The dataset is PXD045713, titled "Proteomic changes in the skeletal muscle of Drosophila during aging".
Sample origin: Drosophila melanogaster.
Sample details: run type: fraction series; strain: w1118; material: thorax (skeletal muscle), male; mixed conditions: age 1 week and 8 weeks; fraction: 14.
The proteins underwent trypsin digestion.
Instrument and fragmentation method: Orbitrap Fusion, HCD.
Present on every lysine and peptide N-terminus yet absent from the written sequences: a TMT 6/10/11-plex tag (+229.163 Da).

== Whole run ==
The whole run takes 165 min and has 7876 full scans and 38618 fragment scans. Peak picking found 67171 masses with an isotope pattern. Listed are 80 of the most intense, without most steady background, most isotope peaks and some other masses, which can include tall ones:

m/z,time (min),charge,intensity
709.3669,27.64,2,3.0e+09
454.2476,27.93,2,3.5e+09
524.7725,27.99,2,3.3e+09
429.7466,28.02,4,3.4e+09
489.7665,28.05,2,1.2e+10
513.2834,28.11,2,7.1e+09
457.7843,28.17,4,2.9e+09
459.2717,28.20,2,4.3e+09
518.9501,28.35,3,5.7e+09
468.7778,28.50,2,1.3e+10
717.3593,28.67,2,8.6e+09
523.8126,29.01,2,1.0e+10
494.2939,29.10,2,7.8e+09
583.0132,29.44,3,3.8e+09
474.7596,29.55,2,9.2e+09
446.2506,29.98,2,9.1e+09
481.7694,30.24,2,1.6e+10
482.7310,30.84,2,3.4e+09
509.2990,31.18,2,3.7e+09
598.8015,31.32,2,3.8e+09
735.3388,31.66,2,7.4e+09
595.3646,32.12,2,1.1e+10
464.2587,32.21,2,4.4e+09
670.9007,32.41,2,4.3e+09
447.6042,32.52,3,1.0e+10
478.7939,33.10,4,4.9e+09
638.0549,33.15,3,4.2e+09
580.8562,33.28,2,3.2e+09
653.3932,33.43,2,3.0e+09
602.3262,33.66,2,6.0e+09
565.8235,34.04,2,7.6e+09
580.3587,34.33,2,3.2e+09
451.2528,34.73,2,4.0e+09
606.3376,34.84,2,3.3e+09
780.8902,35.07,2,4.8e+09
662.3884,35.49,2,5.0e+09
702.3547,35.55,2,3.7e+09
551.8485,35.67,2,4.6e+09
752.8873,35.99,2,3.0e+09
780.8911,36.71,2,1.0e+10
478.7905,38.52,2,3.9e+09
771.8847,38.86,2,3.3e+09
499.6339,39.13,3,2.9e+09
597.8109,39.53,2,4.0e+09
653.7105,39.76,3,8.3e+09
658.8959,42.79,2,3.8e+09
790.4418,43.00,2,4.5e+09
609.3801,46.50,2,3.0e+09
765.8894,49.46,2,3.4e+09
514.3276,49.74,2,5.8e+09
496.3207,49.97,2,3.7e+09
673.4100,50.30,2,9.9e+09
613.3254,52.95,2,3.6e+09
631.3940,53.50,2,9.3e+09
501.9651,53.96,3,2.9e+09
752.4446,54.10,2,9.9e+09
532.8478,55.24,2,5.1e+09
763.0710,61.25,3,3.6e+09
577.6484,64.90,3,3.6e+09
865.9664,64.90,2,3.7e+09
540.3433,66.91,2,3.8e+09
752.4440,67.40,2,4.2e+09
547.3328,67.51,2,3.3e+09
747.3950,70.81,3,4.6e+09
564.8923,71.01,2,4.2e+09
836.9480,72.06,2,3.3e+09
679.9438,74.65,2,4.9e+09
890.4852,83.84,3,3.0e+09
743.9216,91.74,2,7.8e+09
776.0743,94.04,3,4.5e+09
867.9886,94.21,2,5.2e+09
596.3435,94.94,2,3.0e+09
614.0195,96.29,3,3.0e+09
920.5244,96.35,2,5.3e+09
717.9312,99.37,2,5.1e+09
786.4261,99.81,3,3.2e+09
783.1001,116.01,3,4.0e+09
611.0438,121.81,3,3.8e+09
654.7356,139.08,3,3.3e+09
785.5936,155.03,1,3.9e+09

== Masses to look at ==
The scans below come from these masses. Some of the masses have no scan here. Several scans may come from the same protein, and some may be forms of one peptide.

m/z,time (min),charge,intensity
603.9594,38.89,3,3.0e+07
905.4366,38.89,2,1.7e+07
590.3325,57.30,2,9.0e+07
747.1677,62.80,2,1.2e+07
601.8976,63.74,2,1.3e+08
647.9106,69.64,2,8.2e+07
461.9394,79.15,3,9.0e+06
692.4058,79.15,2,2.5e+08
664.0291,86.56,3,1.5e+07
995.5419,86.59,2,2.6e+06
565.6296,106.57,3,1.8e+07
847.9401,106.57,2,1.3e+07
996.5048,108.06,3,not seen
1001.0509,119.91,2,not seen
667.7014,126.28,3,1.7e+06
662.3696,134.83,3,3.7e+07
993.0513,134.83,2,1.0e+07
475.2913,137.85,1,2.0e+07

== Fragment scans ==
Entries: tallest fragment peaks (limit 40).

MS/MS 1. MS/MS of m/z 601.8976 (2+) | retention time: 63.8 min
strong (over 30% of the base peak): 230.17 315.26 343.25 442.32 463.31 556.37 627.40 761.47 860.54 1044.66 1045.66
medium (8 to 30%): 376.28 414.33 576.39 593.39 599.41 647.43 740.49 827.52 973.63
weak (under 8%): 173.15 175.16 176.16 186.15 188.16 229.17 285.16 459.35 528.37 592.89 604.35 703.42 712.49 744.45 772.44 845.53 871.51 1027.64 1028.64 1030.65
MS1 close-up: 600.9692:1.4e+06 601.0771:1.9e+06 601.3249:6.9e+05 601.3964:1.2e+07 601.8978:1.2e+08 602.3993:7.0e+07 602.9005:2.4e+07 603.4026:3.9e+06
Explained peaks: y1 at 376.28, y2 at 463.31, y3 at 576.39, y4 at 647.43, y5 at 761.47, y6 at 860.54, b1 at 343.25, b2 at 442.32, b3 at 556.37, b4 at 627.40, b5 at 740.49, b6 at 827.52, y5-NH3 at 744.45, a1 at 315.26, a2 at 414.33, a3 at 528.37, a4 at 599.41, a5 at 712.49, p-H2O++ at 592.89, p-NH3++ at 593.39, internal-VNA at 285.16, cleaved tag at 230.17
Likeliest peptide: LVNALSK
Conf.: high
Other contenders: LVNAISK - very low
From: FI04487p (Kyat, Q8SXC2)

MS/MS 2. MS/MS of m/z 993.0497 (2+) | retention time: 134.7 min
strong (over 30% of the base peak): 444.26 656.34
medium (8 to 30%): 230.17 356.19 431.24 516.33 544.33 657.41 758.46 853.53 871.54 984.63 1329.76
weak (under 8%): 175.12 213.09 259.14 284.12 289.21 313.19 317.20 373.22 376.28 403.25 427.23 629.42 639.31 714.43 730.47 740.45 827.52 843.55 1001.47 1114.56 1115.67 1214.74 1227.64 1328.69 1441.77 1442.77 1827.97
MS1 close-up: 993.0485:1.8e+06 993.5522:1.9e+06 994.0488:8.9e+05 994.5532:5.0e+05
Explained peaks: y1 at 175.12, y3 at 373.22, y4 at 444.26, y6 at 656.34, y9 at 1001.47, y10 at 1114.56, y11 at 1227.64, y12 at 1328.69, y13 at 1441.77, b1 at 317.20, b2 at 431.24, b3 at 544.33, b4 at 657.41, b5 at 758.46, b6 at 871.54, b7 at 984.63, b8 at 1115.67, b9 at 1214.74, b10 at 1329.76, y2-NH3 at 259.14, y3-NH3 at 356.19, y4-NH3 at 427.23, y6-NH3 at 639.31, b5-H2O at 740.45, b6-H2O at 853.53, a1 at 289.21, a2 at 403.25, a3 at 516.33, a4 at 629.42, a5 at 730.47, a6 at 843.55, internal-DP at 213.09, internal-PDA at 284.12, cleaved tag at 230.17, y13 isotope at 1442.77
Likeliest peptide: SNLLTLLMVDPDAPTR
Conf.: very high
From: GH14779p (Dmel\CG7054, Q9VD02)

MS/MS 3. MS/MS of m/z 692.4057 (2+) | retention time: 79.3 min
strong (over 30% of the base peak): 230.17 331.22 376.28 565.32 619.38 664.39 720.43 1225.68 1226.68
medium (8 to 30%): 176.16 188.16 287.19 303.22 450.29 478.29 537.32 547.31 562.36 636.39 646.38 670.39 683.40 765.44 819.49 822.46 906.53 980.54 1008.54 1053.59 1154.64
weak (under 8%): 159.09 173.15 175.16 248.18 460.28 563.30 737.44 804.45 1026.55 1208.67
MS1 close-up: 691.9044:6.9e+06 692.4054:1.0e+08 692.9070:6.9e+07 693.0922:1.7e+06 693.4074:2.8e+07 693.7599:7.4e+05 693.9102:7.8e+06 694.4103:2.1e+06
Explained peaks: y1 at 376.28, y2 at 562.36, y3 at 619.38, y4 at 720.43, y5 at 819.49, y6 at 906.53, y7 at 1053.59, b1 at 331.22, b2 at 478.29, b3 at 565.32, b4 at 664.39, b5 at 765.44, b6 at 822.46, b7 at 1008.54, b2-H2O at 460.28, b3-H2O at 547.31, b4-H2O at 646.38, b6-H2O at 804.45, a1 at 303.22, a2 at 450.29, a3 at 537.32, a4 at 636.39, a5 at 737.44, a7 at 980.54, p-H2O++ at 683.40, Imm-W at 159.09, cleaved tag at 230.17
Likeliest peptide: TFSVTGWK
Conf.: very high
From: FI04487p (Kyat, Q8SXC2)

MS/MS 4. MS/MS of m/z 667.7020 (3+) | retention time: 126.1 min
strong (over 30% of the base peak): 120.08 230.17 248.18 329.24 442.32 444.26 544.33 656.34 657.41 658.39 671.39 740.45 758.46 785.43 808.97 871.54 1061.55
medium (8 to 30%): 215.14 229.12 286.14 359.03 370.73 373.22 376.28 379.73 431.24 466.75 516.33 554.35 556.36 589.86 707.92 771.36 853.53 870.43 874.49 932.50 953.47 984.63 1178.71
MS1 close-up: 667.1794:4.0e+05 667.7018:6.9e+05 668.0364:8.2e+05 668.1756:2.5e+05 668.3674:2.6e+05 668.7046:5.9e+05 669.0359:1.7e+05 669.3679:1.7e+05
Against scan 2, this peptide measures about 16.00 Da heavier. Shared peaks include scan 2's b3, b4, b5, b6, b7, y3, y4 and y6.
Explained peaks: y3 at 373.22, y4 at 444.26, y6 at 656.34, y7 at 771.36, y8 at 870.43, b2 at 431.24, b3 at 544.33, b4 at 657.41, b5 at 758.46, b6 at 871.54, b7 at 984.63, y9-CH4SO at 953.47, b5-H2O at 740.45, b6-H2O at 853.53, a3 at 516.33, internal-LT at 215.14, cleaved tag at 230.17
Likeliest peptide: SNLLTLLM[+15.9949]VDPDAPTR
Conf.: very high
From: GH14779p (Dmel\CG7054, Q9VD02)

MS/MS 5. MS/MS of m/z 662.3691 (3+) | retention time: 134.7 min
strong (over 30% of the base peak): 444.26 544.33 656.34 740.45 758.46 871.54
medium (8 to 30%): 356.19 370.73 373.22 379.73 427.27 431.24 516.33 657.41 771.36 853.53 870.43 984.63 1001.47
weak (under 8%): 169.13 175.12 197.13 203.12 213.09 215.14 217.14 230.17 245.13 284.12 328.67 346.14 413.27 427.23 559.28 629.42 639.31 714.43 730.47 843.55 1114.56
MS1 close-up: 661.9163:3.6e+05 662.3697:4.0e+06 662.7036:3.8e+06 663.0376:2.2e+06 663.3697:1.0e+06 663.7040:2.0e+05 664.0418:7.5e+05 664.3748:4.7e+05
The same neutral mass as scan 2, at another charge and at about the same time. Recurring here: scan 2's b6, b7, y1, y3, y4, y6, y9 and y10.
Explained peaks: y1 at 175.12, y3 at 373.22, y4 at 444.26, y5 at 559.28, y6 at 656.34, y6++ at 328.67, y7 at 771.36, y8 at 870.43, y9 at 1001.47, y10 at 1114.56, b2 at 431.24, b3 at 544.33, b4 at 657.41, b5 at 758.46, b6 at 871.54, b7 at 984.63, y3-NH3 at 356.19, y4-NH3 at 427.23, y6-NH3 at 639.31, b5-H2O at 740.45, b6-H2O at 853.53, a3 at 516.33, a4 at 629.42, a5 at 730.47, a6 at 843.55, internal-LT-H2O at 197.13, internal-DP at 213.09, internal-LT at 215.14, internal-LM-CO at 217.14, internal-LM at 245.13, internal-PDA at 284.12, internal-MVD at 346.14, cleaved tag at 230.17
Likeliest peptide: SNLLTLLMVDPDAPTR
Conf.: very high
From: GH14779p (Dmel\CG7054, Q9VD02)

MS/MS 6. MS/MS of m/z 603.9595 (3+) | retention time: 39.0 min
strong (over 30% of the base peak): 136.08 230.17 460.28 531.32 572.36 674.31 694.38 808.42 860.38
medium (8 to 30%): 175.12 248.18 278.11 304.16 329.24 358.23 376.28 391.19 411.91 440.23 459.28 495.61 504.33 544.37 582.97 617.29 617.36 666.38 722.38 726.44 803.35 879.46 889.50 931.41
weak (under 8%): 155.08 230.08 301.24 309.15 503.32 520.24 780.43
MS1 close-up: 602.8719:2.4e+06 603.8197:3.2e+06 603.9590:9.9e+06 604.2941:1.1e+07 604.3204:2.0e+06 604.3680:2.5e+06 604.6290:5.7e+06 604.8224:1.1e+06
Explained peaks: y1 at 175.12, y2 at 304.16, y3 at 391.19, y4 at 520.24, y5 at 617.29, y5++ at 309.15, y6 at 674.31, y7 at 803.35, y8 at 860.38, y9 at 931.41, b1 at 329.24, b2 at 460.28, b3 at 531.32, b4 at 694.38, b5 at 808.42, b6 at 879.46, a1 at 301.24, a3 at 503.32, a4 at 666.38, a5 at 780.43, internal-GP at 155.08, internal-YN at 278.11, Imm-Y at 136.08, cleaved tag at 230.17
Likeliest peptide: VMAYNAAGEGPESER
Conf.: very high
From: Contactin (Cont, Q9VN14)

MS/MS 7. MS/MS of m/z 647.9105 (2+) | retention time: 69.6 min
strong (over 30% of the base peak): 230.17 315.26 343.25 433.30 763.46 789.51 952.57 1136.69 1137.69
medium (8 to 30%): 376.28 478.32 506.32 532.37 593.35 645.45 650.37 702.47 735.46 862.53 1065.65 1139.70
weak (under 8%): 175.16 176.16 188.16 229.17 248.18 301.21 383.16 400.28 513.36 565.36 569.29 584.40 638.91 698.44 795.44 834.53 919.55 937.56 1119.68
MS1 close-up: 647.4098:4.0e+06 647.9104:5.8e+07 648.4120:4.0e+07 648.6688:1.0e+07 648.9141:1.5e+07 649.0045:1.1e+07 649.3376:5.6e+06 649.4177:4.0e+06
Explained peaks: y1 at 376.28, y2 at 433.30, y3 at 532.37, y4 at 645.45, y5 at 702.47, y6 at 789.51, y7 at 952.57, b1 at 343.25, b2 at 506.32, b3 at 593.35, b4 at 650.37, b5 at 763.46, b6 at 862.53, b7 at 919.55, a1 at 315.26, a2 at 478.32, a3 at 565.36, a5 at 735.46, a6 at 834.53, p-H2O++ at 638.91, cleaved tag at 230.17
Likeliest peptide: LYSGLVGK
Conf.: very high
From: FI04487p (Kyat, Q8SXC2)

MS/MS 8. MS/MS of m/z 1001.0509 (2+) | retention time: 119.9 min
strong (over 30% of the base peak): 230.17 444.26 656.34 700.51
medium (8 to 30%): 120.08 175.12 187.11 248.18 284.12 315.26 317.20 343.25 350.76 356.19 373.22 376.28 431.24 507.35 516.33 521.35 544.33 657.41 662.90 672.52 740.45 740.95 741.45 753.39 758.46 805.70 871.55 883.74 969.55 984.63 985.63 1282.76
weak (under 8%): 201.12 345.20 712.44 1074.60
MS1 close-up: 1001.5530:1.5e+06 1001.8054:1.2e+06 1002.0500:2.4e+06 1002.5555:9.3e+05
Same neutral mass as scan 4, in a different charge state, but 6 min earlier. Shared peaks include scan 4's b3, b4, b5, b6, b7, y3, y4 and y6.
Explained peaks: y1 at 175.12, y3 at 373.22, y4 at 444.26, y6 at 656.34, b1 at 317.20, b2 at 431.24, b3 at 544.33, b4 at 657.41, b5 at 758.46, b6 at 871.55, b7 at 984.63, y3-NH3 at 356.19, b5-H2O at 740.45, a3 at 516.33, internal-PDA at 284.12, cleaved tag at 230.17, b7 isotope at 985.63
Likeliest peptide: SNLLTLLM[+15.9949]VDPDAPTR
Conf.: very high
From: GH14779p (Dmel\CG7054, Q9VD02)

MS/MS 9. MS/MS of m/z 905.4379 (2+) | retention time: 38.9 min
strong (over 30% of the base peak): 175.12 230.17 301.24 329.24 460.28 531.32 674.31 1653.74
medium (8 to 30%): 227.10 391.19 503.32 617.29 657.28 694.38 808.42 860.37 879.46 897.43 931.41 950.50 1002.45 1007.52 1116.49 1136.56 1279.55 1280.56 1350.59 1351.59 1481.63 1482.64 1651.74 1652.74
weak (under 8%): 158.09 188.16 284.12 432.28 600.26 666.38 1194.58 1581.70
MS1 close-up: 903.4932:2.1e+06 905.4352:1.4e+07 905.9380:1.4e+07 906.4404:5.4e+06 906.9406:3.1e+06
The same neutral mass as scan 6, in a different charge state and at about the same time. Shared peaks include that scan's b5, b6, y1, y3, y5, y6, y8 and y9.
Explained peaks: y1 at 175.12, y3 at 391.19, y5 at 617.29, y6 at 674.31, y8 at 860.37, y9 at 931.41, y10 at 1002.45, y11 at 1116.49, y12 at 1279.55, y13 at 1350.59, y14 at 1481.63, b1 at 329.24, b2 at 460.28, b3 at 531.32, b4 at 694.38, b5 at 808.42, b6 at 879.46, b7 at 950.50, b8 at 1007.52, b9 at 1136.56, y1-NH3 at 158.09, y5-NH3 at 600.26, y6-NH3 at 657.28, a1 at 301.24, a2 at 432.28, a3 at 503.32, a4 at 666.38, internal-PE at 227.10, internal-EGP at 284.12, cleaved tag at 230.17, y12 isotope at 1280.56, y13 isotope at 1351.59, y14 isotope at 1482.64
Likeliest peptide: VMAYNAAGEGPESER
Conf.: very high
From: Contactin (Cont, Q9VN14)

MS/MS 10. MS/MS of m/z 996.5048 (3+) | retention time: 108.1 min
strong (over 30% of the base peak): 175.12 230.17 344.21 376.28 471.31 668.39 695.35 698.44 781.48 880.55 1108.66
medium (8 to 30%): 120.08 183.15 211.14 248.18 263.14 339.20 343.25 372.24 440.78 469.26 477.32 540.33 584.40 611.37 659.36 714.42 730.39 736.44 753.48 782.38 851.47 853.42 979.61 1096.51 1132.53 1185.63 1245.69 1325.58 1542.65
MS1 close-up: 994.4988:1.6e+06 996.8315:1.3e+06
Explained peaks: y1 at 175.12, y3 at 469.26, y5 at 695.35, y6 at 782.38, y7 at 853.42, y9 at 1096.51, y12 at 1325.58, b1 at 344.21, b3 at 540.33, b4 at 611.37, b5 at 668.39, b6 at 781.48, b7 at 880.55, b8 at 979.61, b9 at 1108.66, a6 at 753.48, internal-PI-CO at 183.15, internal-PI at 211.14, internal-PIQ at 339.20, Imm-F at 120.08, cleaved tag at 230.17
Likeliest peptide: NPVAGIVVEPIQSEGGDNEASPEFFR
Conf.: very high
From: (S)-3-amino-2-methylpropionate transaminase (Gabat, Q8MYV0)

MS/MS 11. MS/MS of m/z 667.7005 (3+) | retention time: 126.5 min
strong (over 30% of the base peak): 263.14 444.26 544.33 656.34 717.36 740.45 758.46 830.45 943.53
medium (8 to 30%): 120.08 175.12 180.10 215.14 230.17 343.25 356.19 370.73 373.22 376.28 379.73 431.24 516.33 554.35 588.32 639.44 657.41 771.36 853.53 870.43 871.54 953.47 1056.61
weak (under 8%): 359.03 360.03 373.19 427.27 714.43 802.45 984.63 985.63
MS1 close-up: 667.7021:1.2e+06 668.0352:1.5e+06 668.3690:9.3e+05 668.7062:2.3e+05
Same precursor as scan 4 and at about the same time. The peaks in common include scan 4's b5, b6, b7, y3, y4, y6, y7 and y8.
Explained peaks: y1 at 175.12, y3 at 373.22, y4 at 444.26, y6 at 656.34, y7 at 771.36, y8 at 870.43, b2 at 431.24, b3 at 544.33, b4 at 657.41, b5 at 758.46, b6 at 871.54, b7 at 984.63, y3-NH3 at 356.19, y9-CH4SO at 953.47, b5-H2O at 740.45, b6-H2O at 853.53, a3 at 516.33, internal-LT at 215.14, cleaved tag at 230.17, b7 isotope at 985.63
Likeliest peptide: SNLLTLLM[+15.9949]VDPDAPTR
Conf.: very high
From: GH14779p (Dmel\CG7054, Q9VD02)

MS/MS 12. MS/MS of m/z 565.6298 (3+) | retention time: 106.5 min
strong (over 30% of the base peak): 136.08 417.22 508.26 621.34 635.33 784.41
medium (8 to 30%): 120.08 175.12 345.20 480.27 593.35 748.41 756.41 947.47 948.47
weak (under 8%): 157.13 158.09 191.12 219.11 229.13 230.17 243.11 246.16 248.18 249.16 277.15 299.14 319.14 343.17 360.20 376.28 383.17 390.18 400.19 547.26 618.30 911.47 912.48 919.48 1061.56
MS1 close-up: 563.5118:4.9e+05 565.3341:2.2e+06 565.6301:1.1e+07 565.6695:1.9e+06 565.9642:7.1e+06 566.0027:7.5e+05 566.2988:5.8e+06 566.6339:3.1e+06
Explained peaks: y1 at 175.12, y2 at 246.16, y3 at 360.20, y4 at 417.22, y6 at 635.33, y7 at 748.41, y8 at 911.47, b1 at 345.20, b2 at 508.26, b3 at 621.34, b4 at 784.41, b5 at 947.47, y1-NH3 at 158.09, y2-NH3 at 229.13, y3-NH3 at 343.17, y4-NH3 at 400.19, y5-NH3 at 547.26, y6-NH3 at 618.30, a2 at 480.27, a3 at 593.35, a4 at 756.41, a5 at 919.48, internal-AF-CO at 191.12, internal-AF at 219.11, internal-GNA at 243.11, internal-YI-CO at 249.16, internal-YI at 277.15, internal-FGN at 319.14, internal-AFGN at 390.18, Imm-F at 120.08, Imm-Y at 136.08, cleaved tag at 230.17, y8 isotope at 912.48, b5 isotope at 948.47
Likeliest peptide: DYIYYLAFGNAR
Conf.: very high
From: Mitochondrial fission 1 protein (Fis1, B7YZT2)

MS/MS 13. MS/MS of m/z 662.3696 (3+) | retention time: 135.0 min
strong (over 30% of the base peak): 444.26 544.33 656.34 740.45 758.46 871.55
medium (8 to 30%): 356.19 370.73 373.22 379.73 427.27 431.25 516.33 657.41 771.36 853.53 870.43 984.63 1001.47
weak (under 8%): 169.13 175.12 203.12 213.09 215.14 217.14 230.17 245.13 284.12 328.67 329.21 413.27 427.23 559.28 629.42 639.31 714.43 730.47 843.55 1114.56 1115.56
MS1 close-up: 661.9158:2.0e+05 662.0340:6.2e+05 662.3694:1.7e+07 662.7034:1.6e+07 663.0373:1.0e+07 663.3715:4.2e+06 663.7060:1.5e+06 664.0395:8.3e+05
Same precursor as scan 5 and at about the same time. Recurring here: scan 5's y4, y5, y6, y6++, y7, y8, y9 and y10.
Explained peaks: y1 at 175.12, y3 at 373.22, y4 at 444.26, y5 at 559.28, y6 at 656.34, y6++ at 328.67, y7 at 771.36, y8 at 870.43, y9 at 1001.47, y10 at 1114.56, b2 at 431.25, b3 at 544.33, b4 at 657.41, b5 at 758.46, b6 at 871.55, b7 at 984.63, y3-NH3 at 356.19, y4-NH3 at 427.23, y6-NH3 at 639.31, b5-H2O at 740.45, b6-H2O at 853.53, a3 at 516.33, a4 at 629.42, a5 at 730.47, a6 at 843.55, internal-DP at 213.09, internal-LT at 215.14, internal-LM-CO at 217.14, internal-LM at 245.13, internal-PDA at 284.12, cleaved tag at 230.17, y10 isotope at 1115.56
Likeliest peptide: SNLLTLLMVDPDAPTR
Conf.: very high
From: GH14779p (Dmel\CG7054, Q9VD02)

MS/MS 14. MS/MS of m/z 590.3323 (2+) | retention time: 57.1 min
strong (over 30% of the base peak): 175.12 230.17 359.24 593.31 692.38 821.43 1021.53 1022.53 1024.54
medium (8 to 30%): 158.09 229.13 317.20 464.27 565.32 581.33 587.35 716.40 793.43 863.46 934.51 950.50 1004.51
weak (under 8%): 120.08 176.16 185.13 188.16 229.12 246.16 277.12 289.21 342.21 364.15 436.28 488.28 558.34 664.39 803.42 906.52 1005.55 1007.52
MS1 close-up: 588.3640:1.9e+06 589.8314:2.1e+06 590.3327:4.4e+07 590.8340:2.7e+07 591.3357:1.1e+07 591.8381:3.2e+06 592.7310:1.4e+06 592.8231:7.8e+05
Explained peaks: y1 at 175.12, y2 at 246.16, y3 at 359.24, y4 at 488.28, y5 at 587.35, y6 at 716.40, y7 at 863.46, b1 at 317.20, b2 at 464.27, b3 at 593.31, b4 at 692.38, b5 at 821.43, b6 at 934.51, b7 at 1005.55, y1-NH3 at 158.09, y2-NH3 at 229.13, y3-NH3 at 342.21, b5-H2O at 803.42, a1 at 289.21, a2 at 436.28, a3 at 565.32, a4 at 664.39, a5 at 793.43, a6 at 906.52, p-H2O++ at 581.33, internal-LA at 185.13, internal-EV at 229.12, internal-FE at 277.12, Imm-F at 120.08, cleaved tag at 230.17
Likeliest peptide: SFEVELAR
Conf.: very high
From: FI04487p (Kyat, Q8SXC2)

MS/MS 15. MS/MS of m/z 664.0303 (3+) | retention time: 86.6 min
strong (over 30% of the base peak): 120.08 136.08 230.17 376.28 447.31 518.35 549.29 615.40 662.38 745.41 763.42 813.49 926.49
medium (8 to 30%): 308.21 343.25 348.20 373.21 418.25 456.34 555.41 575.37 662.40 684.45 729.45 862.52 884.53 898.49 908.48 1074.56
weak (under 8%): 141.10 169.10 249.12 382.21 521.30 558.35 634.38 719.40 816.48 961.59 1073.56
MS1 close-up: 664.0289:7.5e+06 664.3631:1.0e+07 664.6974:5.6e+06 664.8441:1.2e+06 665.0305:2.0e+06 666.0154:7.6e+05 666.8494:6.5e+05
Explained peaks: y1 at 376.28, y2 at 447.31, y3 at 518.35, y4 at 615.40, y4++ at 308.21, y5 at 729.45, y6 at 816.48, b2 at 418.25, b3 at 549.29, b4 at 662.38, b5 at 763.42, b6 at 926.49, b7 at 1073.56, b5-H2O at 745.41, b6-H2O at 908.48, a3 at 521.30, a4 at 634.38, a6 at 898.49, internal-PA-CO at 141.10, internal-PA at 169.10, internal-FT at 249.12, Imm-F at 120.08, Imm-Y at 136.08, cleaved tag at 230.17, b7 isotope at 1074.56
Likeliest peptide: STMITYFTSNPAAK
Conf.: very high
From: Presenilins-associated rhomboid-like protein, mitochondrial (rho-7, A1Z8R8)

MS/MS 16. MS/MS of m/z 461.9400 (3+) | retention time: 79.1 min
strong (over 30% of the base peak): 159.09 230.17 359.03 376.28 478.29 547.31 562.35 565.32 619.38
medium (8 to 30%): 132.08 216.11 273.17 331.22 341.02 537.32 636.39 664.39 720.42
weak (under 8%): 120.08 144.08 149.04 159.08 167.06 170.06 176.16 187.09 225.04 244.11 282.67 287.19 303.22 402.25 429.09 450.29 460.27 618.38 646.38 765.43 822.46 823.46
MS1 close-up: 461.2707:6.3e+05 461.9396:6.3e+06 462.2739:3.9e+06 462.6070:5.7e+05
The same neutral mass as scan 3, in a different charge state and at about the same time. The peaks in common include that scan's b3, b4, b5, b6, y1, y2, y3 and y4.
Explained peaks: y1 at 376.28, y2 at 562.35, y3 at 619.38, y4 at 720.42, b1 at 331.22, b2 at 478.29, b3 at 565.32, b4 at 664.39, b5 at 765.43, b6 at 822.46, y2-NH3++ at 273.17, b2-H2O at 460.27, b3-H2O at 547.31, b4-H2O at 646.38, a1 at 303.22, a2 at 450.29, a3 at 537.32, a4 at 636.39, internal-TG at 159.08, internal-GW-CO at 216.11, internal-GW at 244.11, Imm-F at 120.08, Imm-W at 159.09, cleaved tag at 230.17, b6 isotope at 823.46
Likeliest peptide: TFSVTGWK
Conf.: very high
From: FI04487p (Kyat, Q8SXC2)

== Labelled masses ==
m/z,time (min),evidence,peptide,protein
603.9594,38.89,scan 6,VMAYNAAGEGPESER,Cont
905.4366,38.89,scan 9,VMAYNAAGEGPESER,Cont
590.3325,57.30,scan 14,SFEVELAR,Kyat
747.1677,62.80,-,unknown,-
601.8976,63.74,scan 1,LVNALSK,Kyat
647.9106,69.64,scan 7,LYSGLVGK,Kyat
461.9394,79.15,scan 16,TFSVTGWK,Kyat
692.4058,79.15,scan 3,TFSVTGWK,Kyat
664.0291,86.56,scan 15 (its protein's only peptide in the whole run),STMITYFTSNPAAK,rho-7 (rests on one peptide)
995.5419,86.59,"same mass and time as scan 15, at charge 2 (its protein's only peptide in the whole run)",STMITYFTSNPAAK,rho-7 (rests on one peptide)
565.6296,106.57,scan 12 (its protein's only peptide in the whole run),DYIYYLAFGNAR,Fis1 (rests on one peptide)
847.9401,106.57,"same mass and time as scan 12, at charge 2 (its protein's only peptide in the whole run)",DYIYYLAFGNAR,Fis1 (rests on one peptide)
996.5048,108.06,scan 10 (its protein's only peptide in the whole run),NPVAGIVVEPIQSEGGDNEASPEFFR,Gabat (rests on one peptide)
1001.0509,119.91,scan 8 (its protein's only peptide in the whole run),SNLLTLLM[+15.9949]VDPDAPTR,GH14779p (Q9VD02) (rests on one peptide)
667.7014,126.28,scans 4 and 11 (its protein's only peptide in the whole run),SNLLTLLM[+15.9949]VDPDAPTR,GH14779p (Q9VD02) (rests on one peptide)
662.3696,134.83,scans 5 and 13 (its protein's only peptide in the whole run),SNLLTLLMVDPDAPTR,GH14779p (Q9VD02) (rests on one peptide)
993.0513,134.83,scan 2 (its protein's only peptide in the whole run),SNLLTLLMVDPDAPTR,GH14779p (Q9VD02) (rests on one peptide)
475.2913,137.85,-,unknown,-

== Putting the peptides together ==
- Scans 1, 3, 7, 14 and 16: 4 peptides of FI04487p (Kyat, Q8SXC2). These scans cover residues 106-120, 280-287 and 323-330 of its 450 residues.